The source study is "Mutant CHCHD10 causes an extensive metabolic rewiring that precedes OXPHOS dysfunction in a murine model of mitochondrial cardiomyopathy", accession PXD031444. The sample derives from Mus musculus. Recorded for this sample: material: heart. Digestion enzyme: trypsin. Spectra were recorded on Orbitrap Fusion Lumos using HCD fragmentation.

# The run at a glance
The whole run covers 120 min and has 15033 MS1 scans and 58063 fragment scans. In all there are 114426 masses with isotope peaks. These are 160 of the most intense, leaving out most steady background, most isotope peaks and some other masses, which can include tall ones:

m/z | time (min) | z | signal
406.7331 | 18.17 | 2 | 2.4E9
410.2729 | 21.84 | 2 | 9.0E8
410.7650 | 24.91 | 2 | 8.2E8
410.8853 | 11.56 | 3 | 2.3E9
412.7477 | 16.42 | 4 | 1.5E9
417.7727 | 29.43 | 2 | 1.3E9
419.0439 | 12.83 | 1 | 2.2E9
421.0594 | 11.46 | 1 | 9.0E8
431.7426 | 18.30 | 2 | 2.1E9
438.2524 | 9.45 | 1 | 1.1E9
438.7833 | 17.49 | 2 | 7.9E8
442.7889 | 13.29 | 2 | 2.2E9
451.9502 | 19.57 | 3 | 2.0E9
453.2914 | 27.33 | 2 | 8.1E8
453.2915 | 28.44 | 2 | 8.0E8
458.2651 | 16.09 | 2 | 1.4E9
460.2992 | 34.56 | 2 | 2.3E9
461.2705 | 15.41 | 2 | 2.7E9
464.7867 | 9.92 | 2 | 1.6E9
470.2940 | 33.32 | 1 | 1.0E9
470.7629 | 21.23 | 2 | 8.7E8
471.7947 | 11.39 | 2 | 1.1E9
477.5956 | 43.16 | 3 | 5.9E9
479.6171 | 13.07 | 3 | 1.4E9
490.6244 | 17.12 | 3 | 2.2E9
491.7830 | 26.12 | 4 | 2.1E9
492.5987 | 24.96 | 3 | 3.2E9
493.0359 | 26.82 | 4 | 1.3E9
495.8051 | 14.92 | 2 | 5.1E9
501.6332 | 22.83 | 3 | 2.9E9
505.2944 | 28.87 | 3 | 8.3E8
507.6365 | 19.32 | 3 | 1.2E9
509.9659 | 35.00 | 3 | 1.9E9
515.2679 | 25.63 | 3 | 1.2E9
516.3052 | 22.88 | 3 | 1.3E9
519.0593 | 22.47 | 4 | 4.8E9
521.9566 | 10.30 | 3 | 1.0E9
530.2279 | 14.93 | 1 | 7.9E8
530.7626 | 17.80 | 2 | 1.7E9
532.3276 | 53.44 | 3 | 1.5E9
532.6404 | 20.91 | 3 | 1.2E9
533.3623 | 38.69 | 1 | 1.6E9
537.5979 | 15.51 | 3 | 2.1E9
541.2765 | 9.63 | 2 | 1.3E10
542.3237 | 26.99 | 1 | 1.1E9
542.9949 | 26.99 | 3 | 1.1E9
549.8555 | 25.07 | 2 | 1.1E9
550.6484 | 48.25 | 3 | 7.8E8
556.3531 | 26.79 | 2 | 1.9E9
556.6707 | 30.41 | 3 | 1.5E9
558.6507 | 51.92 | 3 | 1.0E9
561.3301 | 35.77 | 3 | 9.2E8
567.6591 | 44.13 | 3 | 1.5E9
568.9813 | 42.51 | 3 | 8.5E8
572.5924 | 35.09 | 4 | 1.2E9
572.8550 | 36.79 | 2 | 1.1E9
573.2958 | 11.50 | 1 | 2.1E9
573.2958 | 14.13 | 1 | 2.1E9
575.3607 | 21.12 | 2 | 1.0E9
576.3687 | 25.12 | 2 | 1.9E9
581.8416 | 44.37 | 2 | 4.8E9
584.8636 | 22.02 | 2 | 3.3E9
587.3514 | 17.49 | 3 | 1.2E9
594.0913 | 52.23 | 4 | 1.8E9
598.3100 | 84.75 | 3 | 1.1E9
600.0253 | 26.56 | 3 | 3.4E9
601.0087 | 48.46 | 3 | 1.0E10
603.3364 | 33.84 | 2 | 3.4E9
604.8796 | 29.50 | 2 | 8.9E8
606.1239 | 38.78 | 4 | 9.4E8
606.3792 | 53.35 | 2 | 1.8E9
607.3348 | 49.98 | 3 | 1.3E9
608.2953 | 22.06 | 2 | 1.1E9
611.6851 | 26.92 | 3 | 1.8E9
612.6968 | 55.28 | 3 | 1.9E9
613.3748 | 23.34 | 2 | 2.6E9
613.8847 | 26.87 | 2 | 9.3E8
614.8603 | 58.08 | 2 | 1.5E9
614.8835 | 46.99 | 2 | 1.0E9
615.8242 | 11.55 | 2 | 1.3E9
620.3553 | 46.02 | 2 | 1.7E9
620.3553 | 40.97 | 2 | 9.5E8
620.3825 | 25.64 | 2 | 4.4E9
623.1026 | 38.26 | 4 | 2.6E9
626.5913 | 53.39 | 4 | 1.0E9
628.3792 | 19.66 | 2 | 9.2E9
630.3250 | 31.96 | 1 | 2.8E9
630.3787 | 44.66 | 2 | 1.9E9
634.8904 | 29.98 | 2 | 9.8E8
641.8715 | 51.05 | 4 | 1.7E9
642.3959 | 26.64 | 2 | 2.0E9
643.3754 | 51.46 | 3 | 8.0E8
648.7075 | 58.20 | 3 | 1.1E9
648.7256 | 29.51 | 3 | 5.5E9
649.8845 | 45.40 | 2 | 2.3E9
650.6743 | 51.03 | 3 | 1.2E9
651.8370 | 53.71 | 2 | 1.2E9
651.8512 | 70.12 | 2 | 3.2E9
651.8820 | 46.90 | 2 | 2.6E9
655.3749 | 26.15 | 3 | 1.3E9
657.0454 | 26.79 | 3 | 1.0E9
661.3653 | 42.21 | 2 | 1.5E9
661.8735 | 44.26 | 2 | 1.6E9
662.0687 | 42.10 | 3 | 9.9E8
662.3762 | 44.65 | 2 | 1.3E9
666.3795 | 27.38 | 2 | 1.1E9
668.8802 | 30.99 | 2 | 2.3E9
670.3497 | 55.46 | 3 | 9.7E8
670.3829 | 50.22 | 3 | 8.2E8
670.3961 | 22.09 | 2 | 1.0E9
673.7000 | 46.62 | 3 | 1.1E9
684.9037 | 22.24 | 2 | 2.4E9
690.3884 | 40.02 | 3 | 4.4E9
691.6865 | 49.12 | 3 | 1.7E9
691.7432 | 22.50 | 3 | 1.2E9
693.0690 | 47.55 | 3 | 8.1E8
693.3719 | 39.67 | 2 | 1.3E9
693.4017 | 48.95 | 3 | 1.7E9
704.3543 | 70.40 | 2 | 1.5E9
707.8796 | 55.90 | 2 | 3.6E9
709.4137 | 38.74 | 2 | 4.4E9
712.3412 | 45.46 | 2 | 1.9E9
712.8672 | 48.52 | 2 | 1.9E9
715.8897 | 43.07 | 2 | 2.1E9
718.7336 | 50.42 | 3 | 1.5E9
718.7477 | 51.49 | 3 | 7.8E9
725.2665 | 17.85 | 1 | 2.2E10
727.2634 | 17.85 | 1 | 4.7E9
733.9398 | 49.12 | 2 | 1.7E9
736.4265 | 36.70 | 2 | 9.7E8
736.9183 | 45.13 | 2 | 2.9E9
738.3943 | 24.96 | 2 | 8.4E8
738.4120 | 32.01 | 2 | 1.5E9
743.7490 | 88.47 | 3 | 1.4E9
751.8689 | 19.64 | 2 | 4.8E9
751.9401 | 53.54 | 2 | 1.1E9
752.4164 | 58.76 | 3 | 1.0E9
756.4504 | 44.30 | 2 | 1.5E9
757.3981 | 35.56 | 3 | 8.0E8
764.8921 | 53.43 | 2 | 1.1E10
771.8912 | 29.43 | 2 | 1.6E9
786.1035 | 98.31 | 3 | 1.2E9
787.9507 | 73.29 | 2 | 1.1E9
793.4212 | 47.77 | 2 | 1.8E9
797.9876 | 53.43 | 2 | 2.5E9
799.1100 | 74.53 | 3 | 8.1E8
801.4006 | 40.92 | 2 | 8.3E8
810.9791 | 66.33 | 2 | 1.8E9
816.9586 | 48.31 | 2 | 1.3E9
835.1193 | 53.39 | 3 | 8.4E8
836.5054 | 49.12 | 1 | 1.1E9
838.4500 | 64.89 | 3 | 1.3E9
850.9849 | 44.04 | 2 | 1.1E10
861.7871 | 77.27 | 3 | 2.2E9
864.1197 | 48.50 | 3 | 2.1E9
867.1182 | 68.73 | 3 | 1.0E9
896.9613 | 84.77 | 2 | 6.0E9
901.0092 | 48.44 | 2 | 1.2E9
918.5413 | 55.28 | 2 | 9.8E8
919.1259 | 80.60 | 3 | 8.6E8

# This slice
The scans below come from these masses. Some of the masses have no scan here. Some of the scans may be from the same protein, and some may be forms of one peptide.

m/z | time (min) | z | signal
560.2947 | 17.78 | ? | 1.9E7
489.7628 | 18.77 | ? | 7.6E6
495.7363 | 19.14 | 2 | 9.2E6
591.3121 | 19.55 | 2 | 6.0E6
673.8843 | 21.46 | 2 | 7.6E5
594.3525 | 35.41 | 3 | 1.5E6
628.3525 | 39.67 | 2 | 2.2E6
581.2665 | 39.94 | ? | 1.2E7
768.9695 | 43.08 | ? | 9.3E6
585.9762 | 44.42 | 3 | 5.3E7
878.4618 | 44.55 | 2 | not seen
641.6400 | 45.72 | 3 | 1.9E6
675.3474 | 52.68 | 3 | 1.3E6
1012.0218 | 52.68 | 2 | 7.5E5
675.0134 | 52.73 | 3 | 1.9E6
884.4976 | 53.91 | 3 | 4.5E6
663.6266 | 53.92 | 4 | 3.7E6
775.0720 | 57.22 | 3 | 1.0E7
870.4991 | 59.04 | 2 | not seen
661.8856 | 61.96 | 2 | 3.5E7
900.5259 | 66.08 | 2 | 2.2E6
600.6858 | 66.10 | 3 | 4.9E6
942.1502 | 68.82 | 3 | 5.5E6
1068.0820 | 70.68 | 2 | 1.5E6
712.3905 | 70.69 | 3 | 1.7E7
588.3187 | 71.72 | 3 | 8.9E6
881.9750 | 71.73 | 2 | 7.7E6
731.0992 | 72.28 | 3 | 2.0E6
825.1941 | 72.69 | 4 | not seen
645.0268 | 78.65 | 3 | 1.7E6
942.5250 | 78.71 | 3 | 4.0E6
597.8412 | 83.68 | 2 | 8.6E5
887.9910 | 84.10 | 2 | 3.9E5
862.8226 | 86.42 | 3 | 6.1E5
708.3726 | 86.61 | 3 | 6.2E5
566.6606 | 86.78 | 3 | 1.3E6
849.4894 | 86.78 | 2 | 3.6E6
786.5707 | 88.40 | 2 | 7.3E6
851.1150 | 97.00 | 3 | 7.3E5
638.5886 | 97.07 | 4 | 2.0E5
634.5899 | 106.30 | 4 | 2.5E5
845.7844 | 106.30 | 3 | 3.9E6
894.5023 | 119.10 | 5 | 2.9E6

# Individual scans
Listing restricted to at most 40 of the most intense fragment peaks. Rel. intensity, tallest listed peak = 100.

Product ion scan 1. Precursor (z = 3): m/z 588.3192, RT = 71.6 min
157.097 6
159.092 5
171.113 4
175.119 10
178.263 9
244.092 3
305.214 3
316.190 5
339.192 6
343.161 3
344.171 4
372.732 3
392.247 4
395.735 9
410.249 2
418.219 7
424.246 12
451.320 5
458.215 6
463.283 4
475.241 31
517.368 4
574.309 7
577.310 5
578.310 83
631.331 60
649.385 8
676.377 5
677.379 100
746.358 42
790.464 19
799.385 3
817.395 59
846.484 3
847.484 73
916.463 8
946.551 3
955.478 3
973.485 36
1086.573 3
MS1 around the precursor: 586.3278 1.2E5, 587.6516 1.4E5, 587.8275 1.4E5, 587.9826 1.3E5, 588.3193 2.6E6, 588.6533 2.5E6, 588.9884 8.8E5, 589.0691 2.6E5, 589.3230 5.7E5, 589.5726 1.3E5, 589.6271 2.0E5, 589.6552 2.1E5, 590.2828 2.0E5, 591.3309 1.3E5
Labelled peaks:
y1+ +R 175.119
y3+ +GW 418.219
y4+ +G 475.241
y5+ +V 574.309
y6+ +G 631.331
y7+ +D 746.358
y8+ +A 817.395
y9+ +V 916.463
y10+ +G 973.485
y11+ +L 1086.573
b1+ +(+304.21)-S 392.247
b2+ +A 463.283
b3+ +D 578.310
b4+ +V 677.379
b5+ +L 790.464
b6+ +G 847.484
b7+ +V 946.551
y2-NH3+ 344.171
y4-NH3+ 458.215
y8-H2O+ 799.385
y10-H2O+ 955.478
a4+ 649.385
internal-GV 157.097
internal-LG 171.113
internal-ADG 244.092
internal-GVAD 343.161
immonium W 159.092
tag ion 305.214
Proposed peptide: (+304.21)-SADVLGVADGVGGWR
Posterior probability: 99%
Source protein: Protein phosphatase PTC7 homolog (Pptc7, Q6NVE9)

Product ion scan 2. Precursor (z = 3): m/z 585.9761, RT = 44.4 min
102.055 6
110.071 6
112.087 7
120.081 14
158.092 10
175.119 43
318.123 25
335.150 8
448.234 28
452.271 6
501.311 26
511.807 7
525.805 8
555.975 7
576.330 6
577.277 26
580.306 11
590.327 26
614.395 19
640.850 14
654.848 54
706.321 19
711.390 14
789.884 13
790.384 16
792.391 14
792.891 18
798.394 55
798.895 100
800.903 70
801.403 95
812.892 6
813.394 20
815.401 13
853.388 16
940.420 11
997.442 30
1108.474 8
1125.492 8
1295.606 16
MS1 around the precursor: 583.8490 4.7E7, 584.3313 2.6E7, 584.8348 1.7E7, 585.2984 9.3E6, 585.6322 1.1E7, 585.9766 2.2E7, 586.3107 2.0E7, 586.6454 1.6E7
Labelled peaks:
y1+ +R 175.119
y2+ +C(+57.02) 335.150
y3+ +L 448.234
y4+ +E 577.277
y5+ +E 706.321
y6+ +F 853.388
y7+ +S 940.420
y8+ +G 997.442
y9+ +Q 1125.492
y11+ +GL 1295.606
b6++ 452.271
b7++ +F 525.805
b8++ +E 590.327
b9++ +E 654.848
b10++ +L 711.390
y1-NH3+ 158.092
y2-NH3+ 318.123
y9-NH3+ 1108.474
b2-NH3+ 501.311
b3-NH3+ 614.395
precursor-NH3+++ 580.306
immonium E 102.055
immonium R-NH3 112.087
immonium F 120.081
Proposed peptide: (+304.21)-RGLQGSFEELC(+57.02)R
Posterior probability: 99%
Source protein: Long-chain-fatty-acid--CoA ligase 1 (Acsl1, P41216)

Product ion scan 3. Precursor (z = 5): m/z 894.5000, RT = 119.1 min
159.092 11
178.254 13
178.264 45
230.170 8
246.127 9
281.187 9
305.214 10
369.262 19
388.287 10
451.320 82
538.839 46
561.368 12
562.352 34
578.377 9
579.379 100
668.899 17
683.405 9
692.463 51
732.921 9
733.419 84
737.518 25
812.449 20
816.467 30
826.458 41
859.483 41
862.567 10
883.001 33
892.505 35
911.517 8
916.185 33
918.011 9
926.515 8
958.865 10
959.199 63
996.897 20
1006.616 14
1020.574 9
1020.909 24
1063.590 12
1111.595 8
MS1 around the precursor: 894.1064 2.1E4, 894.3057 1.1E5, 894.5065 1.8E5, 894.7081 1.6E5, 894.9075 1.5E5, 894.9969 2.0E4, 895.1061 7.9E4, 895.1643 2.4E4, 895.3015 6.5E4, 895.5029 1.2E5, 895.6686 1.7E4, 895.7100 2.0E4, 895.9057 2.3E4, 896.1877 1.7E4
Labelled peaks:
y1+ +K(+304.21) 451.320
y2+ +Q 579.379
y3+ +I 692.463
y5+ +GL 862.567
y7+ +GS 1006.616
b1+ +(+304.21)-K(+304.21) 737.518
b1++ 369.262
b4++ +PNQ 538.839
b6++ +PY 668.899
b7++ +E 733.419
b8++ +W 826.458
b9++ +I 883.001
b10++ +S 926.515
b12+++ +YK(+304.21) 816.467
b13+++ +E 859.483
b14+++ +V 892.505
b15+++ +A 916.185
b16+++ +E 959.199
b17+++ +L 996.897
b18+++ +A 1020.574
b19+++ +E 1063.590
y2-H2O+ 561.368
y2-NH3+ 562.352
b10-NH3++ 918.011
internal-SYK(+304.21) 683.405
internal-SYK(+304.21)E 812.449
immonium W 159.092
tag ion 305.214
b18+++ iso1 1020.909
Proposed peptide: (+304.21)-K(+304.21)PNQPYEWISYK(+304.21)EVAELAEC(+57.02)IGSGLIQK(+304.21) isolated at M+1
Posterior probability: 99%
Source protein: Long-chain-fatty-acid--CoA ligase 1 (Acsl1, P41216)

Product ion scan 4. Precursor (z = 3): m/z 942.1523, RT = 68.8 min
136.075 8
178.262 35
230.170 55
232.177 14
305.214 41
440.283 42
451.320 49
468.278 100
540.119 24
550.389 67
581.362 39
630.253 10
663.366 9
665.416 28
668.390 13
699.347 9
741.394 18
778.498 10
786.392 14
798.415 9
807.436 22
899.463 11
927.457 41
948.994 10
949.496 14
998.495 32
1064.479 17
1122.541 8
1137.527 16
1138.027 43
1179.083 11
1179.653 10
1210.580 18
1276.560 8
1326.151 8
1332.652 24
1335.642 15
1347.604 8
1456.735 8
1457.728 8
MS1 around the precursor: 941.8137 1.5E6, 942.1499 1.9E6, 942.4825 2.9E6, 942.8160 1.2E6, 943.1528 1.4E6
Labelled peaks: none
Proposed peptide: no peptide assigned
Several fragments fit a peptide of similar m/z: (+304.21)-YIC(+57.02)GEAPDYDRSQWLDVK(+304.21) [z=3] - y1+ 451.320, y2+ 550.389, b2+ 581.362, y3+ 665.416, b3+ 741.394, y4+ 778.498, b4+ 798.415, b5+ 927.457, b6+ 998.495, b8+ 1210.580

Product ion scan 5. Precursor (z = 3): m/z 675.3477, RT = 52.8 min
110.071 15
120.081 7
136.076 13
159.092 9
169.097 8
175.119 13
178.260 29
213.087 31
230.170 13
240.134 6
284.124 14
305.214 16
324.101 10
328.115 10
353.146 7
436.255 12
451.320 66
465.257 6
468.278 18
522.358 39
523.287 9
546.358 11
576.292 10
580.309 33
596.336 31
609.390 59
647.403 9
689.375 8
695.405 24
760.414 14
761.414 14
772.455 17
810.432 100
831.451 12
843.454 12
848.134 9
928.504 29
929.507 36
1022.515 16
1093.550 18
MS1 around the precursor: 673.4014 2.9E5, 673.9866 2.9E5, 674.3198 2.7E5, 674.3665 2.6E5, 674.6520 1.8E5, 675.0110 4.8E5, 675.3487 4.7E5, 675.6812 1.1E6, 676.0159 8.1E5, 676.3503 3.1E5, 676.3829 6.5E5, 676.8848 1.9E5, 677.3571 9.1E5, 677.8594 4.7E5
Labelled peaks:
y1+ +R 175.119
y4+ +QIC(+57.02) 576.292
y5+ +I 689.375
y6+ +A 760.414
y7+ +A 831.451
y8+ +P 928.504
b1+ +(+304.21)-M 436.255
b2+ +S 523.287
b3+ +G 580.309
tag ion 305.214
y6+ iso1 761.414
y8+ iso1 929.507
Proposed peptide: (+304.21)-MSGPTTDTPAAIQIC(+57.02)R isolated at M+1
Posterior probability: 99%
Source protein: Isoform A of Cytosolic acyl coenzyme A thioester hydrolase (Acot7, Q91V12-2) (or a close relative)

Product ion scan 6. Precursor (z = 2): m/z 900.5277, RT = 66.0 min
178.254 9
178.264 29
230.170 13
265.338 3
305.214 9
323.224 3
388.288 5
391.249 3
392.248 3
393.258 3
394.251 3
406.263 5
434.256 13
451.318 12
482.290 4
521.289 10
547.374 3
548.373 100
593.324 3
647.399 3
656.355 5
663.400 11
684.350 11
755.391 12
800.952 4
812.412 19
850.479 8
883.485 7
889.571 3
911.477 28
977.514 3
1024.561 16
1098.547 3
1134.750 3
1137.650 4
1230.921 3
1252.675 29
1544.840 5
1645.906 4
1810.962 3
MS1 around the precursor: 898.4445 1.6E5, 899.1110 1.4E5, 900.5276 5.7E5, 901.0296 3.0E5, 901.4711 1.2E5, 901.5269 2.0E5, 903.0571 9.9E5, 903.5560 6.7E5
Labelled peaks:
y1+ +K(+304.21) 451.318
y2+ +P 548.373
y3+ +D 663.400
y5+ +IL 889.571
b1+ +(+304.21)-E 434.256
b2+ +S 521.289
b3+ +Y 684.350
b4+ +A 755.391
b5+ +G 812.412
b6+ +V 911.477
b7+ +I 1024.561
b8+ +L 1137.650
b9+ +D 1252.675
a1+ 406.263
a3+ 656.355
a6+ 883.485
tag ion 305.214
Proposed peptide: (+304.21)-ESYAGVILDPK(+304.21)
Posterior probability: 99%
Source protein: Complement C5 (C5, P06684)

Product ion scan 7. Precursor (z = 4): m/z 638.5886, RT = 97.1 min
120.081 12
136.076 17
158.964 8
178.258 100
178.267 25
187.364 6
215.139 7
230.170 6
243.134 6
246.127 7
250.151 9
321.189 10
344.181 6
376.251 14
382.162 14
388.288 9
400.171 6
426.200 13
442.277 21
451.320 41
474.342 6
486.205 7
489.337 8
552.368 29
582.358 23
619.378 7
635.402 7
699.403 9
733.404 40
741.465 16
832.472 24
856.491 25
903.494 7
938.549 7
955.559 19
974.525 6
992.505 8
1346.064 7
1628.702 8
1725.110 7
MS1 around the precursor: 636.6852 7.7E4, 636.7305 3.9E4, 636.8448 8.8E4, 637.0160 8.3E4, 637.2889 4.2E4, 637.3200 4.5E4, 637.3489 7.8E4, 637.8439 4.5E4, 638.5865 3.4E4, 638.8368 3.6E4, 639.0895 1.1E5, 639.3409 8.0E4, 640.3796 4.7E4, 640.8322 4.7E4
Labelled peaks:
y1+ +K(+304.21) 451.320
y2+ +T 552.368
y3+ +M(+15.99) 699.403
y5+ +GF 903.494
y6+ +A 974.525
b1+ +(+304.21)-A 376.251
b2+ +L 489.337
b4+ +ED 733.404
b5+ +V 832.472
b6+ +C(+57.02) 992.505
y3-CH4SO+ 635.402
internal-IET 344.181
immonium F 120.081
Proposed peptide: (+304.21)-ALEDVC(+57.02)IETIEAGFM(+15.99)TK(+304.21)
Posterior probability: 99%
Source protein: Isocitrate dehydrogenase [NADP] cytoplasmic (Idh1, O88844)

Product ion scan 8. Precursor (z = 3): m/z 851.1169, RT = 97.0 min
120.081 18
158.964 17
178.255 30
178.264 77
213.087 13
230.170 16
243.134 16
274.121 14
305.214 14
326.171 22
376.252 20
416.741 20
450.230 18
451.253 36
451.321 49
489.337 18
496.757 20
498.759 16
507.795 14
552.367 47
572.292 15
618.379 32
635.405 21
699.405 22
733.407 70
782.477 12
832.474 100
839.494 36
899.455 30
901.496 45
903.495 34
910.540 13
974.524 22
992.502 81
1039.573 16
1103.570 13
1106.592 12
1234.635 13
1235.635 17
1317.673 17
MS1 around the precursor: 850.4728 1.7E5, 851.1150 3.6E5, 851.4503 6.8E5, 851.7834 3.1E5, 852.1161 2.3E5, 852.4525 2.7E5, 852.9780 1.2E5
The same neutral mass as scan 7, at another charge and at about the same time. Recurring here: scan 7's b4+, b5+, b6+, y1+, y2+, y3+, y5+ and y6+.
Labelled peaks:
y1+ +K(+304.21) 451.321
y2+ +T 552.367
y3+ +M(+15.99) 699.405
y5+ +GF 903.495
y6+ +A 974.524
y7+ +E 1103.570
b1+ +(+304.21)-A 376.252
b2+ +L 489.337
b3+ +E 618.379
b4+ +D 733.407
b5+ +V 832.474
b6+ +C(+57.02) 992.502
b8+ +IE 1234.635
y3-CH4SO+ 635.405
y4-CH4SO+ 782.477
y5-CH4SO+ 839.494
y7-CH4SO+ 1039.573
b9-H2O+ 1317.673
internal-LE 243.134
internal-C(+57.02)I 274.121
immonium F 120.081
tag ion 305.214
b8+ iso1 1235.635
Proposed peptide: (+304.21)-ALEDVC(+57.02)IETIEAGFM(+15.99)TK(+304.21)
Posterior probability: 99%
Source protein: Isocitrate dehydrogenase [NADP] cytoplasmic (Idh1, O88844)

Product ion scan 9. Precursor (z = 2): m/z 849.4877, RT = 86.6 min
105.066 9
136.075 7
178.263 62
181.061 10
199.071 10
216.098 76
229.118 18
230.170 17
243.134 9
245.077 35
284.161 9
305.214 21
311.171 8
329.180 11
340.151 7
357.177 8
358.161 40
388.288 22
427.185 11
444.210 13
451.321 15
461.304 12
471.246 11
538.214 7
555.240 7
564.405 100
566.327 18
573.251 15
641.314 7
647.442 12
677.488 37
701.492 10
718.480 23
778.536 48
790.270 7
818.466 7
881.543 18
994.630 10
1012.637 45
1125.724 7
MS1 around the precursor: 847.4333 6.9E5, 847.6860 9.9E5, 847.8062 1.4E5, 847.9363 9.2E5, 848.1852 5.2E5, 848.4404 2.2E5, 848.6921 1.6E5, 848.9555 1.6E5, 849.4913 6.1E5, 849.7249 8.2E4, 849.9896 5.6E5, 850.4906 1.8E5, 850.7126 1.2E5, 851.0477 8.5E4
Labelled peaks:
y2+ +K(+304.21)I 564.405
y3+ +I 677.488
y4+ +T 778.536
y6+ +YA 1012.637
y7+ +L 1125.724
b2+ +SQ 216.098
b3+ +I 329.180
b4+ +D 444.210
b5+ +E 573.251
y6-H2O+ 994.630
b2-NH3+ 199.071
b3-H2O+ 311.171
b4-NH3+ 427.185
b5-H2O+ 555.240
internal-ID 229.118
internal-EL 243.134
internal-DE 245.077
internal-IDE-H2O 340.151
internal-QID 357.177
internal-IDE 358.161
internal-IDEL 471.246
internal-TIK(+304.21) 647.442
internal-ATIK(+304.21) 718.480
immonium Y 136.075
tag ion 305.214
Proposed peptide: SQIDELYATIK(+304.21)I
Posterior probability: 99%
Source protein: Long-chain-fatty-acid--CoA ligase 1 (Acsl1, P41216)

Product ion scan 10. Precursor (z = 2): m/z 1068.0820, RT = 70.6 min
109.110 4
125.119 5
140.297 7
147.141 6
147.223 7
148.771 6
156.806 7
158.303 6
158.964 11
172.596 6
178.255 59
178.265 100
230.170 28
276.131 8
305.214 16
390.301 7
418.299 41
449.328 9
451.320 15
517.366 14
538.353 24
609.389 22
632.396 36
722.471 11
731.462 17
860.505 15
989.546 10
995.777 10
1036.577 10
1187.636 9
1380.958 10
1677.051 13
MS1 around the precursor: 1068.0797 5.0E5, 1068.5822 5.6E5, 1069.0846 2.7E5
Labelled peaks:
y1+ +K(+304.21) 451.320
y2+ +S 538.353
y3+ +A 609.389
y4+ +L 722.471
b1+ +(+304.21)-L 418.299
b2+ +V 517.366
b3+ +D 632.396
b4+ +V 731.462
b5+ +E 860.505
b6+ +E 989.546
a1+ 390.301
tag ion 305.214
Proposed peptide: (+304.21)-LVDVEEM(+15.99)NYLASK(+304.21)
Posterior probability: 99%
Source protein: Long-chain-fatty-acid--CoA ligase 1 (Acsl1, P41216)

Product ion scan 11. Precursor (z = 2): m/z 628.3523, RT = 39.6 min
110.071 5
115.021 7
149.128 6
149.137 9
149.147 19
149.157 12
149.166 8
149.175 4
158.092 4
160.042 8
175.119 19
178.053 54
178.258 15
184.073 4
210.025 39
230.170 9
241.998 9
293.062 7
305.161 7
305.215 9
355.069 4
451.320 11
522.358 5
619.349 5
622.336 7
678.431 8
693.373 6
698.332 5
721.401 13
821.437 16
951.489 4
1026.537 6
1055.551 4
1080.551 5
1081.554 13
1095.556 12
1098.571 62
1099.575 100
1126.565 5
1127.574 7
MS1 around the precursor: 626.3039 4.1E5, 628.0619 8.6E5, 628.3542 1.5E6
Labelled peaks:
y1+ +R 175.119
y6+ 721.401
b3+ +(+304.21)-TES 622.336
b4+ +A 693.373
b5+ +Q 821.437
y1-NH3+ 158.092
y2-NH3+ 305.161
precursor-H2O++ 619.349
tag ion 305.215
Proposed peptide: (+304.21)-TESAQLFR
Posterior probability: 90%
Source protein: Sodium/hydrogen exchanger 9 (Slc9a9, Q8BZ00)

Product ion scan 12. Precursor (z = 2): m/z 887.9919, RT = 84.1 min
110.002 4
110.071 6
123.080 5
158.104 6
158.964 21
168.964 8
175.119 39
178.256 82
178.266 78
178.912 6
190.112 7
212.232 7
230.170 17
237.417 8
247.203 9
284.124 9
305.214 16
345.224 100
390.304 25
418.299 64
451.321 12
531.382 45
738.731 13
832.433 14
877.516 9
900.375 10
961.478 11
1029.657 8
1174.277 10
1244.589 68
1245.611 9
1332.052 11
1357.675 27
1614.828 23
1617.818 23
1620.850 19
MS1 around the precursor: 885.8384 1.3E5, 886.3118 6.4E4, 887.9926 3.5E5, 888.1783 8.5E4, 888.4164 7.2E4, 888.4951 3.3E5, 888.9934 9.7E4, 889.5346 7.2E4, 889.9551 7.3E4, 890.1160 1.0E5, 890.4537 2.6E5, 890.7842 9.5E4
Labelled peaks:
y1+ +R 175.119
y3+ +GL 345.224
y7+ 832.433
y8+ +E 961.478
y11+ +PGE 1244.589
y12+ +L 1357.675
b1+ +(+304.21)-L 418.299
b2+ +L 531.382
a1+ 390.304
internal-PGE 284.124
tag ion 305.214
Proposed peptide: (+304.21)-LLPGEEC(+57.02)VLDGLR
Posterior probability: 99%
Source protein: Myotubularin-related protein 5 (Sbf1, Q6ZPE2)

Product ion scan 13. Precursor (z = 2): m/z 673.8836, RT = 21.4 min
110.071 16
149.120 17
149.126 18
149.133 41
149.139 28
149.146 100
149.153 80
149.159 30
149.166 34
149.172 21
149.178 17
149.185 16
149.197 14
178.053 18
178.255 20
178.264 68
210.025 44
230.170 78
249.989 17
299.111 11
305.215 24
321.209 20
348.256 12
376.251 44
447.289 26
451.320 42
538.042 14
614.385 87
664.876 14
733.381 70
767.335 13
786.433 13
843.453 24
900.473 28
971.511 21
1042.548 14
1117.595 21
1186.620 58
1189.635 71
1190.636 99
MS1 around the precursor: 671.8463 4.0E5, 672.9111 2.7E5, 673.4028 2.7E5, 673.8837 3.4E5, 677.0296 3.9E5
Labelled peaks:
y1+ +K(+304.21) 451.320
y2+ +Y 614.385
y4+ +GN(+0.98) 786.433
y5+ +G 843.453
y6+ +G 900.473
y7+ +A 971.511
b1+ +(+304.21)-A 376.251
b2+ +A 447.289
b6+ 733.381
a1+ 348.256
precursor-H2O++ 664.876
tag ion 305.215
Proposed peptide: (+304.21)-AAGGGN(+0.98)YK(+304.21)
Posterior probability: 98%
Source protein: ATP-dependent RNA helicase DDX1 (Ddx1, Q91VR5)

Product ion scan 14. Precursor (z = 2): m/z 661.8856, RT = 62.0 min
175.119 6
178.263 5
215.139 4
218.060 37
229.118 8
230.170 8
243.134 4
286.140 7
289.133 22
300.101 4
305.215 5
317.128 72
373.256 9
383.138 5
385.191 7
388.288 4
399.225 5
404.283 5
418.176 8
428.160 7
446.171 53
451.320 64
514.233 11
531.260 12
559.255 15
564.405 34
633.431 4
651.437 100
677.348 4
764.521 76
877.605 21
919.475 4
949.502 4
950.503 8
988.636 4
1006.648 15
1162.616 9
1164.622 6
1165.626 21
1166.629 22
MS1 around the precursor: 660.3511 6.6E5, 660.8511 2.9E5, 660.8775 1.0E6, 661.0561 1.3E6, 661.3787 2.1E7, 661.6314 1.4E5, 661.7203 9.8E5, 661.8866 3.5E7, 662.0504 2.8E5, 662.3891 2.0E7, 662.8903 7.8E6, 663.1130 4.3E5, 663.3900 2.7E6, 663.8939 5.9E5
Labelled peaks:
y1+ +K(+304.21) 451.320
y2+ +L 564.405
y3+ +S 651.437
y4+ +I 764.521
y5+ +I 877.605
y6+ +E 1006.648
b2+ +C(+57.02)G 218.060
b3+ +V 317.128
b4+ +E 446.171
b5+ +I 559.255
y3-H2O+ 633.431
y6-H2O+ 988.636
b4-H2O+ 428.160
a3+ 289.133
a4+ 418.176
a5+ 531.260
internal-EI-CO 215.139
internal-VE 229.118
internal-EI 243.134
internal-GVE 286.140
internal-GVEI 399.225
tag ion 305.215
Proposed peptide: C(+57.02)GVEIISLK(+304.21)
Posterior probability: 99%
Source protein: Long-chain-fatty-acid--CoA ligase 1 (Acsl1, P41216)

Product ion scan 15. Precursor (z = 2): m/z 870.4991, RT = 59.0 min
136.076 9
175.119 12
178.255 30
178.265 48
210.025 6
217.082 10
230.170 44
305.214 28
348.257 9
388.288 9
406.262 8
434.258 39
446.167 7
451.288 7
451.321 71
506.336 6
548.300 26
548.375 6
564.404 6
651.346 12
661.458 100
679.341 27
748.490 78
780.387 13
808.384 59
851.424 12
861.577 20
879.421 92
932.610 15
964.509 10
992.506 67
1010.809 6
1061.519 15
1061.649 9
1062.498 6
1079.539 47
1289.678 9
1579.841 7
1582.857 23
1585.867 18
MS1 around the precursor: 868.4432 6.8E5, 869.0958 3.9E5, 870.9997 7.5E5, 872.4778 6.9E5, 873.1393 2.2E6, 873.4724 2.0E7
Labelled peaks:
y1+ +K(+304.21) 451.321
y2+ +L 564.404
y3+ +P 661.458
y4+ +S 748.490
y5+ +I 861.577
y6+ +A 932.610
y7+ +E 1061.649
b1+ +(+304.21)-E 434.258
b2+ +N 548.300
b3+ +M 679.341
b4+ +E 808.384
b5+ +A 879.421
b6+ +I 992.506
b7+ +S 1079.539
b9+ +PL 1289.678
b7-H2O+ 1061.519
a1+ 406.262
a3+ 651.346
a4+ 780.387
a5+ 851.424
a6+ 964.509
tag ion 305.214
Proposed peptide: (+304.21)-ENMEAISPLK(+304.21)
Posterior probability: 99%
Source protein: Actin-like protein 6A (Actl6a, Q9Z2N8)

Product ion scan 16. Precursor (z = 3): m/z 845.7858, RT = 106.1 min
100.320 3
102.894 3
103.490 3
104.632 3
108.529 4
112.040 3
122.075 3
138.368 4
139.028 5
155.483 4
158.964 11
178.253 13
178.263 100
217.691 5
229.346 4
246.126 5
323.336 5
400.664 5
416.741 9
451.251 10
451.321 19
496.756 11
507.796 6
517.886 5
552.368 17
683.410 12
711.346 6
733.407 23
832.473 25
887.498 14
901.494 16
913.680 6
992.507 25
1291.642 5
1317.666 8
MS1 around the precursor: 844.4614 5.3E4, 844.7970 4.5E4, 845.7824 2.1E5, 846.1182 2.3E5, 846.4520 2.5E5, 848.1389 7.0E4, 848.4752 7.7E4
Against scan 7, the neutral mass is about 15.99 Da lighter. Recurring here: scan 7's b4+, b5+, b6+, y1+ and y2+. Shifted by that mass: scan 7's y3+ to 683.410, y5+ to 887.498.
Labelled peaks:
y1+ +K(+304.21) 451.321
y2+ +T 552.368
y3+ +M 683.410
y5+ +GF 887.498
b4+ 733.407
b5+ +V 832.473
b6+ +C(+57.02) 992.507
b9-H2O+ 1317.666
Proposed peptide: (+304.21)-ALEDVC(+57.02)IETIEAGFMTK(+304.21)
Posterior probability: 90%
Source protein: Isocitrate dehydrogenase [NADP] cytoplasmic (Idh1, O88844)

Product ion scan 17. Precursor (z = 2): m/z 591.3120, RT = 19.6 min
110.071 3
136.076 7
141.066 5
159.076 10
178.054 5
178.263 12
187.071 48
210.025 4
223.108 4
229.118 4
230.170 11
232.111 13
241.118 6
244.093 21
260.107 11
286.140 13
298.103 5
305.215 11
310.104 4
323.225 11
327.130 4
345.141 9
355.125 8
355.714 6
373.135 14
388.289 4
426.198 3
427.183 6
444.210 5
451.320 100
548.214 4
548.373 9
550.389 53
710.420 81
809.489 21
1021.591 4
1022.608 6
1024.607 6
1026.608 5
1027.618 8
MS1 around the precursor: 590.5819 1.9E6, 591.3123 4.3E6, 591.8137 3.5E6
Labelled peaks:
y1+ +K(+304.21) 451.320
y2+ +V 550.389
y3+ +C(+57.02) 710.420
y4+ +V 809.489
b2+ +GE 187.071
b3+ +G 244.093
b4+ +E 373.135
b4-H2O+ 355.125
a2+ 159.076
a4+ 345.141
internal-EV 229.118
internal-VC(+57.02)-CO 232.111
internal-VC(+57.02) 260.107
internal-GEV 286.140
tag ion 305.215
Proposed peptide: GEGEVC(+57.02)VK(+304.21)
Posterior probability: 99%
Source protein: Long-chain-fatty-acid--CoA ligase 1 (Acsl1, P41216)

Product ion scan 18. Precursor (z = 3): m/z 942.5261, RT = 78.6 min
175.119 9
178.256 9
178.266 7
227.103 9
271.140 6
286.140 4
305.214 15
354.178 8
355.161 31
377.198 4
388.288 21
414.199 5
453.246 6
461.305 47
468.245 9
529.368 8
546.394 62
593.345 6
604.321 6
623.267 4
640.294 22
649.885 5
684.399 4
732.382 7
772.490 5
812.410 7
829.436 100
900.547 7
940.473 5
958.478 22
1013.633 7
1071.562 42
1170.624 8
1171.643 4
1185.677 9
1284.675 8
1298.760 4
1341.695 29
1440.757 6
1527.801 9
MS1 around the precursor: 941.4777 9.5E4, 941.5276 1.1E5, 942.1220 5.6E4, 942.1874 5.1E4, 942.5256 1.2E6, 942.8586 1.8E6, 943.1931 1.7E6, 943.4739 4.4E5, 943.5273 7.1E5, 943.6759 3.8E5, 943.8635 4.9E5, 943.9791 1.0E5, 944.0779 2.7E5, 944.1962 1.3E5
Labelled peaks:
y1+ +R 175.119
y3+ +MA 377.198
y6+ +GAV 604.321
y8+ +GA 732.382
y9+ +P 829.436
y10+ +E 958.478
y11+ +L 1071.562
y12+ +V 1170.624
y13+ +N 1284.675
y14+ +G 1341.695
y15+ +V 1440.757
y16+ +S 1527.801
b2+ +LK(+304.21) 546.394
b4+ +PE 772.490
b5+ +Q 900.547
b6+ +L 1013.633
b8+ +GD 1185.677
b8++ 593.345
b9+ +I 1298.760
b9++ 649.885
y9-NH3+ 812.410
y10-H2O+ 940.473
b2-NH3+ 529.368
b10-H2O++ 684.399
internal-PE 227.103
internal-VGN 271.140
internal-LGD 286.140
internal-PGAGA 354.178
internal-PEQ 355.161
internal-QLGD 414.199
internal-PGAGAV 453.246
internal-PEQL 468.245
internal-PEQLGD 640.294
tag ion 305.214
Proposed peptide: LK(+304.21)PEQLGDISVGNVLEPGAGAVMAR
Posterior probability: 99%
Source protein: 3-ketoacyl-CoA thiolase A, peroxisomal (Acaa1a, Q921H8)

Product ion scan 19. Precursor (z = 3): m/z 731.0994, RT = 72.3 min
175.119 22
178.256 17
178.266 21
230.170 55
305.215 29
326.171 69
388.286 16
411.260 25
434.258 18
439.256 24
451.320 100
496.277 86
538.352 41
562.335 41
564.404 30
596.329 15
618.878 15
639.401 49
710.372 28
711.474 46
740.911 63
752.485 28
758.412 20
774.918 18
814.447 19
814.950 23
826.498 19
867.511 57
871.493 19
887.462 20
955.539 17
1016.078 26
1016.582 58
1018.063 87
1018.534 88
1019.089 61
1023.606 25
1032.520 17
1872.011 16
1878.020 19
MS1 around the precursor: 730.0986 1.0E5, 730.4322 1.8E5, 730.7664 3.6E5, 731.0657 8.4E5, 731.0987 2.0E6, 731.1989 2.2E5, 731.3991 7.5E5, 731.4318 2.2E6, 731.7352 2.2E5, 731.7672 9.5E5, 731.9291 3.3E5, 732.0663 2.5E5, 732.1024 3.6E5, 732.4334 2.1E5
Labelled peaks:
y1+ +K(+304.21) 451.320
y2+ +L 564.404
y3+ +F 711.474
y4+ +D 826.498
y5+ +E 955.539
b1+ +(+304.21)-E 434.258
b4++ +K(+304.21)QE 562.335
b5++ +L 618.878
b7++ +ED 740.911
b8++ +F 814.447
tag ion 305.215
b8++ iso1 814.950
Proposed peptide: (+304.21)-EK(+304.21)QELEDFLK(+304.21)
Posterior probability: 99%
Source protein: Rab GTPase-binding effector protein 1 (Rabep1, O35551)

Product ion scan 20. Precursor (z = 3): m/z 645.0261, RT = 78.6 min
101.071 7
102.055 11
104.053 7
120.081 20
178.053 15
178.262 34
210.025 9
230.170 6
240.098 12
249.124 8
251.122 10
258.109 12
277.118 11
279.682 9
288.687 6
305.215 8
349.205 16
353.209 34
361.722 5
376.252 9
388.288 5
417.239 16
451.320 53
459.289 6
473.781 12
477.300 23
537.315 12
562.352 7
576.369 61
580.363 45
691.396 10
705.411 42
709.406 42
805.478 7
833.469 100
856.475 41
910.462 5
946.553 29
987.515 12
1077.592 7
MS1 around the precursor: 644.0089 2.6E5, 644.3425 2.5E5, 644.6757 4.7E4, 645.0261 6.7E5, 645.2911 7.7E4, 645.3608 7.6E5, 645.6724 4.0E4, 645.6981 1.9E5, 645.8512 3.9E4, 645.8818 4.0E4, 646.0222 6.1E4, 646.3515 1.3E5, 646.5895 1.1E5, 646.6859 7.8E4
Labelled peaks:
y1+ +K(+304.21) 451.320
y2+ +E 580.363
y3+ +E 709.406
y4+ +F 856.475
y5+ +M 987.515
b1+ +(+304.21)-A 376.252
b2+ +T 477.300
b3+ +V 576.369
b4+ +E 705.411
b5+ +Q 833.469
b6+ +L 946.553
b7+ +M 1077.592
y2-H2O+ 562.352
y3-H2O+ 691.396
b2-H2O+ 459.289
a5+ 805.478
internal-EQ-H2O 240.098
internal-FE-CO 249.124
internal-EQ 258.109
internal-FE 277.118
immonium Q 101.071
immonium E 102.055
immonium M 104.053
immonium F 120.081
tag ion 305.215
Proposed peptide: (+304.21)-ATVEQLMFEEK(+304.21)
Posterior probability: 99%
Source protein: Rab GTPase-binding effector protein 1 (Rabep1, O35551)

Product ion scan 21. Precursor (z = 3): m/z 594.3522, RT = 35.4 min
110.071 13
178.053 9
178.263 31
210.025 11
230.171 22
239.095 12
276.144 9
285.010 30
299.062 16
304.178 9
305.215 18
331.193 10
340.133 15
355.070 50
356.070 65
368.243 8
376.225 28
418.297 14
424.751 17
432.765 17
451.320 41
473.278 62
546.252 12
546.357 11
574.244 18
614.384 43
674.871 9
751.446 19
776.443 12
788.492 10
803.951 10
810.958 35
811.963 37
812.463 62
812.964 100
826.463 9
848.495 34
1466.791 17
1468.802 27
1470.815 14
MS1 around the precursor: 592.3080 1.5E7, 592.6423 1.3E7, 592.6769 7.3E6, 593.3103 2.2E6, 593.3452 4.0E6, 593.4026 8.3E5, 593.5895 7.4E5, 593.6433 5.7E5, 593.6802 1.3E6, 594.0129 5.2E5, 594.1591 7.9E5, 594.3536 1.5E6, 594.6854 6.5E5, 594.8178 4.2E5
Labelled peaks:
y1+ +K(+304.21) 451.320
y3++ +RQ 368.243
y4++ +E 432.765
b1+ +(+304.21)-L 418.297
b2+ +Q 546.357
tag ion 305.215
Proposed peptide: (+304.21)-LQLEEERQK(+304.21)
Posterior probability: 90%
Source protein: Leucine-rich repeat flightless-interacting protein 2 (Lrrfip2, A0A668KLE1)

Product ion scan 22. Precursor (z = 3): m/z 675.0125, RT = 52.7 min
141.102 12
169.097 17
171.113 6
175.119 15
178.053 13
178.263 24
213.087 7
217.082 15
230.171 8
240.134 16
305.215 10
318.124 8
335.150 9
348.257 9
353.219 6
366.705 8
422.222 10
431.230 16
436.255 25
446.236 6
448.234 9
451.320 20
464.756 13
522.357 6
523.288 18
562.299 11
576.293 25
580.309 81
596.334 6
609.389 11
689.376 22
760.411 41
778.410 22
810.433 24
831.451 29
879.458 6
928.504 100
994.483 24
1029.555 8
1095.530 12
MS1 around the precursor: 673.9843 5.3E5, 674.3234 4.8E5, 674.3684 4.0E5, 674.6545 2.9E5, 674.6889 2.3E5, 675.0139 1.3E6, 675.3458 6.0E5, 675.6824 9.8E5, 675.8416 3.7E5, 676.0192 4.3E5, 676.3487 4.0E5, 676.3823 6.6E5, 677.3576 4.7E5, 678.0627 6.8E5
Labelled peaks:
y1+ +R 175.119
y2+ +C(+57.02) 335.150
y3+ +I 448.234
y4+ +Q 576.293
y5+ +I 689.376
y6+ +A 760.411
y7+ +A 831.451
y8+ +P 928.504
y8++ 464.756
y9+ +T 1029.555
b1+ +(+304.21)-M 436.255
b2+ +S 523.288
b3+ +G 580.309
b5+ +PT 778.410
b6+ +T 879.458
b7+ +D 994.483
b8+ +T 1095.530
y2-NH3+ 318.124
b3-H2O+ 562.299
internal-PA-CO 141.102
internal-PA 169.097
internal-TD 217.082
internal-PAA 240.134
internal-PAAI 353.219
tag ion 305.215
Proposed peptide: (+304.21)-MSGPTTDTPAAIQIC(+57.02)R
Posterior probability: 99%
Source protein: Isoform A of Cytosolic acyl coenzyme A thioester hydrolase (Acot7, Q91V12-2) (or a close relative)

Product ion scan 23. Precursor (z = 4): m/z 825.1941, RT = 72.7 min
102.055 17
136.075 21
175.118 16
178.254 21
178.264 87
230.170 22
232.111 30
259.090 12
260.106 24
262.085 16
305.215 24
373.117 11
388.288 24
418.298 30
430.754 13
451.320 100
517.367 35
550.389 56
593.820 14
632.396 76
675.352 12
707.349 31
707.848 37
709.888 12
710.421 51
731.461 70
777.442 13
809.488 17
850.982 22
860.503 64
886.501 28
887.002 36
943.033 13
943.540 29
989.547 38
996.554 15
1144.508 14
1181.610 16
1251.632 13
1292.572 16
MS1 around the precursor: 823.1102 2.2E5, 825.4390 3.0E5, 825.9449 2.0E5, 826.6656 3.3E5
Against scan 10, this peptide measures about 1162.60 Da heavier. The peaks in common include scan 10's b1+, b2+, b3+, b4+, b5+, b6+ and y1+.
Labelled peaks:
y1+ +K(+304.21) 451.320
y2+ +V 550.389
y3+ +C(+57.02) 710.421
y4+ +V 809.488
y8+ 1181.610
y10++ +SK(+304.21) 850.982
y11++ +A 886.501
y12++ +L 943.033
b1+ +(+304.21)-L 418.298
b2+ +V 517.367
b3+ +D 632.396
b4+ +V 731.461
b5+ +E 860.503
b6+ +E 989.547
internal-VC(+57.02)-CO 232.111
internal-VC(+57.02) 260.106
internal-M(+15.99)N 262.085
immonium E 102.055
immonium Y 136.075
tag ion 305.215
y11++ iso1 887.002
y12++ iso1 943.540
Proposed peptide: (+304.21)-LVDVEEM(+15.99)NYLASK(+304.21)GEGEVC(+57.02)VK(+304.21)
Posterior probability: 99%
Source protein: Long-chain-fatty-acid--CoA ligase 1 (Acsl1, P41216)

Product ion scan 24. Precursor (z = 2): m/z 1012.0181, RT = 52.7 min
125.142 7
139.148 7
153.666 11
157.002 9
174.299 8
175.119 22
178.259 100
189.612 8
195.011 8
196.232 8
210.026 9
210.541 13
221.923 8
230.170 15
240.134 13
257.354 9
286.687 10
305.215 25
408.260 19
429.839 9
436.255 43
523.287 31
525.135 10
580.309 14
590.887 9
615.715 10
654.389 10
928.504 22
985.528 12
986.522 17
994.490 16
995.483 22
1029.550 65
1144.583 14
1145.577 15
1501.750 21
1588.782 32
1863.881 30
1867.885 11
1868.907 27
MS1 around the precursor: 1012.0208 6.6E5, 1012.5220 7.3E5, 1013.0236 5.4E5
Same neutral mass as scan 22, in a different charge state and at about the same time. The peaks in common include scan 22's b1+, b2+, b3+, b7+, y1+, y8+ and y9+.
Labelled peaks:
y1+ +R 175.119
y8+ 928.504
y9+ +T 1029.550
y10+ +D 1144.583
b1+ +(+304.21)-M 436.255
b2+ +S 523.287
b3+ +G 580.309
b7+ 994.490
a1+ 408.260
internal-PAA 240.134
tag ion 305.215
y10+ iso1 1145.577
Proposed peptide: (+304.21)-MSGPTTDTPAAIQIC(+57.02)R
Posterior probability: 90%
Source protein: Isoform A of Cytosolic acyl coenzyme A thioester hydrolase (Acot7, Q91V12-2) (or a close relative)

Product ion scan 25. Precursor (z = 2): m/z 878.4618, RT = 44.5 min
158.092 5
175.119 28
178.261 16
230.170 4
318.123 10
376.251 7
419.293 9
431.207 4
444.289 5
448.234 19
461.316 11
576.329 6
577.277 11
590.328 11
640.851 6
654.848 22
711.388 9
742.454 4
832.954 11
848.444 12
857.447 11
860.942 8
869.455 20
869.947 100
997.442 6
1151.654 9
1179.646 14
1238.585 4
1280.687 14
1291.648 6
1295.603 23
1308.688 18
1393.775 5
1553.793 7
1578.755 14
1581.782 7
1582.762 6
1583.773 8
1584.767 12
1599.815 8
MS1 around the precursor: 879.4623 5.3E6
Same neutral mass as scan 2, at another charge and at about the same time. Recurring here: that scan's b8++, b9++, b10++, y1+, y3+, y4+, y8+ and y11+.
Labelled peaks:
y1+ +R 175.119
y3+ +LC(+57.02) 448.234
y4+ +E 577.277
y8+ 997.442
y10+ +LQ 1238.585
y11+ +G 1295.603
b1+ +(+304.21)-R 461.316
b8+ 1179.646
b8++ 590.328
b9+ +E 1308.688
b9++ 654.848
b10++ +L 711.388
y1-NH3+ 158.092
y2-NH3+ 318.123
y3-NH3+ 431.207
b4-NH3+ 742.454
a8+ 1151.654
a9+ 1280.687
precursor-H2O++ 869.455
precursor-NH3++ 869.947
Proposed peptide: (+304.21)-RGLQGSFEELC(+57.02)R
Posterior probability: 99%
Source protein: Long-chain-fatty-acid--CoA ligase 1 (Acsl1, P41216)

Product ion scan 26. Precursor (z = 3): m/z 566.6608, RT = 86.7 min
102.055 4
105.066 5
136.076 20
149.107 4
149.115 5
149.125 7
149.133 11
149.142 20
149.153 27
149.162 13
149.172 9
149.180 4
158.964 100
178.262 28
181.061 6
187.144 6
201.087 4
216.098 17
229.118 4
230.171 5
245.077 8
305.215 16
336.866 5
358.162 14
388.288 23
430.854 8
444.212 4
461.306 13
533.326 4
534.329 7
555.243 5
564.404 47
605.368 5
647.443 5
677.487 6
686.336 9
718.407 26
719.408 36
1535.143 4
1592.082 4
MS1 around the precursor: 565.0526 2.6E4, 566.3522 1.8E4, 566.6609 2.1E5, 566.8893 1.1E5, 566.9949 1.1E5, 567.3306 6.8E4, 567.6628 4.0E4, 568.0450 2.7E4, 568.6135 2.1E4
Same neutral mass as scan 9, at another charge and at about the same time. Recurring here: that scan's b2+, b4+, y2+ and y3+.
Labelled peaks:
y2+ +K(+304.21)I 564.404
y3+ +I 677.487
b2+ +SQ 216.098
b4+ +ID 444.212
b6+ +EL 686.336
b5-H2O+ 555.243
immonium E 102.055
immonium Y 136.076
tag ion 305.215
Proposed peptide: SQIDELYATIK(+304.21)I
Posterior probability: 90%
Source protein: Long-chain-fatty-acid--CoA ligase 1 (Acsl1, P41216)

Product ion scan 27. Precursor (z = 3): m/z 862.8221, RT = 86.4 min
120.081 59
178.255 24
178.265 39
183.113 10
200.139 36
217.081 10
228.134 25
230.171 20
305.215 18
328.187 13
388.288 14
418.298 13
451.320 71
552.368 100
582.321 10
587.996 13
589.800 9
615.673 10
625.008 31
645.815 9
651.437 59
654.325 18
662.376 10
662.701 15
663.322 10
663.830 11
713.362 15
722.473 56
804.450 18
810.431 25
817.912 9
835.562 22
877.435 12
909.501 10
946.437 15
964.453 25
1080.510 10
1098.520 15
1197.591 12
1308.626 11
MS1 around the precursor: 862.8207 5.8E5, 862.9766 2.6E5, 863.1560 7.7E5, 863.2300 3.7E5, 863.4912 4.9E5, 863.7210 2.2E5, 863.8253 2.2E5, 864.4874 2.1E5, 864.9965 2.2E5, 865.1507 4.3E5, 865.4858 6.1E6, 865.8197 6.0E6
Labelled peaks: none
Proposed peptide: no peptide assigned

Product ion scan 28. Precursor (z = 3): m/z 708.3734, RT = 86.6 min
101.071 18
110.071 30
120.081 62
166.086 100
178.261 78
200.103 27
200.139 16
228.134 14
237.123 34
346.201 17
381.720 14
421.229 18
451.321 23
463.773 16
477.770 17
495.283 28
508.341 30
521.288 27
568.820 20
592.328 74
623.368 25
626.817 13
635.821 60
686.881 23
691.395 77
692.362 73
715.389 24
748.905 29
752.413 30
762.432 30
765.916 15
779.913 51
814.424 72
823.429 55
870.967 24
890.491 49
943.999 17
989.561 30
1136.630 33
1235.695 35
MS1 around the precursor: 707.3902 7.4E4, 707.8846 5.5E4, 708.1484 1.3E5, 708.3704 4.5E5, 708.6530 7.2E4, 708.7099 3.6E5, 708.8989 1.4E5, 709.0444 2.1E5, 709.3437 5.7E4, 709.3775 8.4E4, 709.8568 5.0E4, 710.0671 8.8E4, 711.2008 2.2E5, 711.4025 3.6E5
Labelled peaks:
y1+ +F 166.086
y2+ +A 237.123
b2+ +(+304.21)-SE 521.288
b3+ +A 592.328
b4+ +V 691.395
b5+ +A 762.432
b6+ +Q 890.491
b7+ +V 989.561
b8+ +F 1136.630
b9+ +V 1235.695
b10++ +H 686.881
b11++ +G 715.389
b12++ +E 779.913
b13++ +S 823.429
b15++ +LQ 943.999
b13-H2O++ 814.424
b14-H2O++ 870.967
internal-AQ 200.103
internal-QV-CO 200.139
internal-QV 228.134
immonium Q 101.071
immonium H 110.071
immonium F 120.081
Proposed peptide: (+304.21)-SEAVAQVFVHGESLQAF
Posterior probability: 99%
Source protein: Long-chain-fatty-acid--CoA ligase 1 (Acsl1, P41216)

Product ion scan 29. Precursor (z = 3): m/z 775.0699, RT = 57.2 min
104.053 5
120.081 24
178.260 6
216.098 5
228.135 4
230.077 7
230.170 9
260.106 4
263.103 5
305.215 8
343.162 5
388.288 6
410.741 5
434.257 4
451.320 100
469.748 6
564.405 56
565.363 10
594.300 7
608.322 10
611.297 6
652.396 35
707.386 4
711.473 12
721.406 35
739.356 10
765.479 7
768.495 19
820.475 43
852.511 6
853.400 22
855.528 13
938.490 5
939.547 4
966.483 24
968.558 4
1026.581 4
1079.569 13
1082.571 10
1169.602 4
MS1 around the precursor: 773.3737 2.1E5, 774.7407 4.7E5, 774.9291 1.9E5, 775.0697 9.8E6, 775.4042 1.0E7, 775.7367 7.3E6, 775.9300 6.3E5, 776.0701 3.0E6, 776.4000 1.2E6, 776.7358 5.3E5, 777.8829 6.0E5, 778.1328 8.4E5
Labelled peaks:
y1+ +K(+304.21) 451.320
y2+ +I 564.405
y3+ +F 711.473
y4+ +G 768.495
y5+ +S 855.528
b3+ +GAM 260.106
b6+ +ITH 611.297
b7+ +Q 739.356
b8+ +N 853.400
b9+ +I 966.483
b10+ +I 1079.569
a9+ 938.490
internal-NI 228.135
internal-ND 230.077
internal-IND 343.162
immonium M 104.053
immonium F 120.081
tag ion 305.215
Proposed peptide: GAMITHQNIINDC(+57.02)SGFIK(+304.21)
Posterior probability: 99%
Source protein: Long-chain-fatty-acid--CoA ligase 1 (Acsl1, P41216)

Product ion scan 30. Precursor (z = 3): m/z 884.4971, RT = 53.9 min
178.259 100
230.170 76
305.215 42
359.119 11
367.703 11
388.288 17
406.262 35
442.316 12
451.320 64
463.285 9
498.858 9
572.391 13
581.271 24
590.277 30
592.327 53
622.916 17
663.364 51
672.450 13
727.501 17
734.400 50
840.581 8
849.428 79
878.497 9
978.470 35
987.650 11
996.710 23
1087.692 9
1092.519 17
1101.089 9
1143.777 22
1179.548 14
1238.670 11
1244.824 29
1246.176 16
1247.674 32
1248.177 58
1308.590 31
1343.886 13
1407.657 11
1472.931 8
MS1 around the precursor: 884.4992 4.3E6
Labelled peaks:
y1+ +K(+304.21) 451.320
y2++ +K(+304.21) 442.316
y3+ +I 996.710
y3++ 498.858
y4+ +F 1143.777
y4++ 572.391
y5+ +T 1244.824
y5++ 622.916
y6+ +V 1343.886
y6++ 672.450
y7+ +E 1472.931
b1+ +(+304.21)-T 406.262
b2+ +G 463.285
b3+ +E 592.327
b4+ +A 663.364
b5+ +A 734.400
b6+ +D 849.428
b7+ +E 978.470
b8+ +N 1092.519
b9+ +S 1179.548
b10+ +E 1308.590
b11+ +V 1407.657
b15++ 1101.089
precursor-H2O+++ 878.497
internal-DEN 359.119
tag ion 305.215
Proposed peptide: (+304.21)-TGEAADENSEVTFIK(+304.21)K(+304.21)
Posterior probability: 99%
Source protein: Complement C5 (C5, P06684)

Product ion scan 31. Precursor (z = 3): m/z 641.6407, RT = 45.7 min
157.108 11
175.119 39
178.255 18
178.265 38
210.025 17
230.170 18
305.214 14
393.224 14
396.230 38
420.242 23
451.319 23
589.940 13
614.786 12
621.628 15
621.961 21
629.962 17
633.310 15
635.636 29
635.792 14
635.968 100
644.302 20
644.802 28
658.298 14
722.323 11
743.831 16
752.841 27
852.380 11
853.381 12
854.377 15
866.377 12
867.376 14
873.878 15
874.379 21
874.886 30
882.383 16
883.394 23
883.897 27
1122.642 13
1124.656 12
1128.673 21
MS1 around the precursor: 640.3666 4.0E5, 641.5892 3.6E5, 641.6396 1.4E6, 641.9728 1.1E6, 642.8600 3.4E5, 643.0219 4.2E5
Labelled peaks:
y1+ +R 175.119
y3+ +AF 393.224
y6++ +IRE 396.230
y10++ 633.310
b1+ +(+304.21)-D 420.242
b3+ +TD(+21.98) 658.298
b5+ +SE 874.379
y1-H2O+ 157.108
y12-NH3++ 743.831
precursor-H2O+++ 635.636
precursor-NH3+++ 635.968
tag ion 305.214
Proposed peptide: (+304.21)-DTDSEEEIREAFR and a sodium ion in place of a proton (+21.982 Da), position not fixed by the fragments
Posterior probability: 90%
Source protein: Calmodulin-1 (Calm1, P0DP26) (or a close relative)

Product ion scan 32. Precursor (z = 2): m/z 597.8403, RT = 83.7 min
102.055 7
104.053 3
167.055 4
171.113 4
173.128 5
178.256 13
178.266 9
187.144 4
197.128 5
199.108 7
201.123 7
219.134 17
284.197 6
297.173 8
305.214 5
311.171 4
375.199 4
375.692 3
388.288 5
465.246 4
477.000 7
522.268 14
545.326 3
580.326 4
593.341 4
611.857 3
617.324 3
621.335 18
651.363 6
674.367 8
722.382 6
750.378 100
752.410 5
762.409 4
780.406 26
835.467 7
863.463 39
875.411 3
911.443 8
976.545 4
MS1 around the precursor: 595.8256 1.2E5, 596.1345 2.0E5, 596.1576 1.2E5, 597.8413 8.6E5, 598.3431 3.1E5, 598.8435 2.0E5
Labelled peaks:
y2+ +SL 219.134
b1+ +(+304.21)-C(+57.02) 465.246
b2+ +G 522.268
b3+ +V 621.335
b4+ +E 750.378
b5+ +I 863.463
b6+ +I 976.545
y2-H2O+ 201.123
a3+ 593.341
a4+ 722.382
a5+ 835.467
immonium E 102.055
tag ion 305.214
Proposed peptide: (+304.21)-C(+57.02)GVEIISL
Posterior probability: 99%
Source protein: Long-chain-fatty-acid--CoA ligase 1 (Acsl1, P41216)

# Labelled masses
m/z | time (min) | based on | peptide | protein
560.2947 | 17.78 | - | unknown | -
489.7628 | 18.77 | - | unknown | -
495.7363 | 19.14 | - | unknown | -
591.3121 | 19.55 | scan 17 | GEGEVC(+57.02)VK(+304.21) | Acsl1
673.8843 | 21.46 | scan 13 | (+304.21)-AAGGGN(+0.98)YK(+304.21) | Ddx1
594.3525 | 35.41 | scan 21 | (+304.21)-LQLEEERQK(+304.21) | Lrrfip2
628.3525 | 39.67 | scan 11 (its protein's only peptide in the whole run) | (+304.21)-TESAQLFR | Slc9a9 (rests on one peptide)
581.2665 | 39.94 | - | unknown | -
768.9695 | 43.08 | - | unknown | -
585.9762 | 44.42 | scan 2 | (+304.21)-RGLQGSFEELC(+57.02)R | Acsl1
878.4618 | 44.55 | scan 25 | (+304.21)-RGLQGSFEELC(+57.02)R | Acsl1
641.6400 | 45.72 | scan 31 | (+304.21)-DTDSEEEIREAFR + a sodium ion in place of a proton (+21.982 Da) (site open) | Calm1 (or a close relative)
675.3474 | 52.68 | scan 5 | (+304.21)-MSGPTTDTPAAIQIC(+57.02)R isolated at M+1 | Acot7 (or a close relative)
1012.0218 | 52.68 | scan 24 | (+304.21)-MSGPTTDTPAAIQIC(+57.02)R | Acot7 (or a close relative)
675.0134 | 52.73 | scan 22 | (+304.21)-MSGPTTDTPAAIQIC(+57.02)R | Acot7 (or a close relative)
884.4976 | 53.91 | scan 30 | (+304.21)-TGEAADENSEVTFIK(+304.21)K(+304.21) | C5
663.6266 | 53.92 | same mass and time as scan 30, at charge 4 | (+304.21)-TGEAADENSEVTFIK(+304.21)K(+304.21) | C5
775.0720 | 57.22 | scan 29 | GAMITHQNIINDC(+57.02)SGFIK(+304.21) | Acsl1
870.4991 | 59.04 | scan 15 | (+304.21)-ENMEAISPLK(+304.21) | Actl6a
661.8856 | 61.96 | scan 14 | C(+57.02)GVEIISLK(+304.21) | Acsl1
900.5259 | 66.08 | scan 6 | (+304.21)-ESYAGVILDPK(+304.21) | C5
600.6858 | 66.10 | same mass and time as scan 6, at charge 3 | (+304.21)-ESYAGVILDPK(+304.21) | C5
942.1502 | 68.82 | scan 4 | unknown | -
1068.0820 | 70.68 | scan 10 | (+304.21)-LVDVEEM(+15.99)NYLASK(+304.21) | Acsl1
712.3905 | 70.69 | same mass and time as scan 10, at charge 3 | (+304.21)-LVDVEEM(+15.99)NYLASK(+304.21) | Acsl1
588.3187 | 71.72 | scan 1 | (+304.21)-SADVLGVADGVGGWR | Pptc7
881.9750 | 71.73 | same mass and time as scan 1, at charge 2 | (+304.21)-SADVLGVADGVGGWR | Pptc7
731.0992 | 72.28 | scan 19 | (+304.21)-EK(+304.21)QELEDFLK(+304.21) | Rabep1
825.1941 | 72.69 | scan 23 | (+304.21)-LVDVEEM(+15.99)NYLASK(+304.21)GEGEVC(+57.02)VK(+304.21) | Acsl1
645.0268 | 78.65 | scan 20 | (+304.21)-ATVEQLMFEEK(+304.21) | Rabep1
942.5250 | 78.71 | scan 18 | LK(+304.21)PEQLGDISVGNVLEPGAGAVMAR | Acaa1a
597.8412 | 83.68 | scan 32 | (+304.21)-C(+57.02)GVEIISL | Acsl1
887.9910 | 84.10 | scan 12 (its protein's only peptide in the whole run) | (+304.21)-LLPGEEC(+57.02)VLDGLR | Sbf1 (rests on one peptide)
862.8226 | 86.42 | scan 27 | unknown | -
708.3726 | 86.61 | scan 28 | (+304.21)-SEAVAQVFVHGESLQAF | Acsl1
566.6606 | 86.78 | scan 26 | SQIDELYATIK(+304.21)I | Acsl1
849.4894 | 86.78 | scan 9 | SQIDELYATIK(+304.21)I | Acsl1
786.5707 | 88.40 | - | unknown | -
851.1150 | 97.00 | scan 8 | (+304.21)-ALEDVC(+57.02)IETIEAGFM(+15.99)TK(+304.21) | Idh1
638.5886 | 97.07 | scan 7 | (+304.21)-ALEDVC(+57.02)IETIEAGFM(+15.99)TK(+304.21) | Idh1
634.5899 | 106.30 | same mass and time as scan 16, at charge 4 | (+304.21)-ALEDVC(+57.02)IETIEAGFMTK(+304.21) | Idh1
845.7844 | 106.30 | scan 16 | (+304.21)-ALEDVC(+57.02)IETIEAGFMTK(+304.21) | Idh1
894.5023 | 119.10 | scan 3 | (+304.21)-K(+304.21)PNQPYEWISYK(+304.21)EVAELAEC(+57.02)IGSGLIQK(+304.21) isolated at M+1 | Acsl1

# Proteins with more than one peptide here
- Scans 2, 3, 9, 10, 14, 17, 23, 25, 26, 28, 29 and 32: 10 peptides of Long-chain-fatty-acid--CoA ligase 1 (Acsl1, P41216). These scans cover residues 114-141, 242-250, 286-303, 492-512, 581-597, 616-627 and 688-699 of its 699 residues.
- Scans 6 and 30: 2 peptides of Complement C5 (C5, P06684). These scans cover residues 941-951 and 1591-1606 of its 1680 residues.
- Scans 19 and 20: 2 peptides of Rab GTPase-binding effector protein 1 (Rabep1, O35551). These scans cover residues 577-586 and 791-801 of its 862 residues.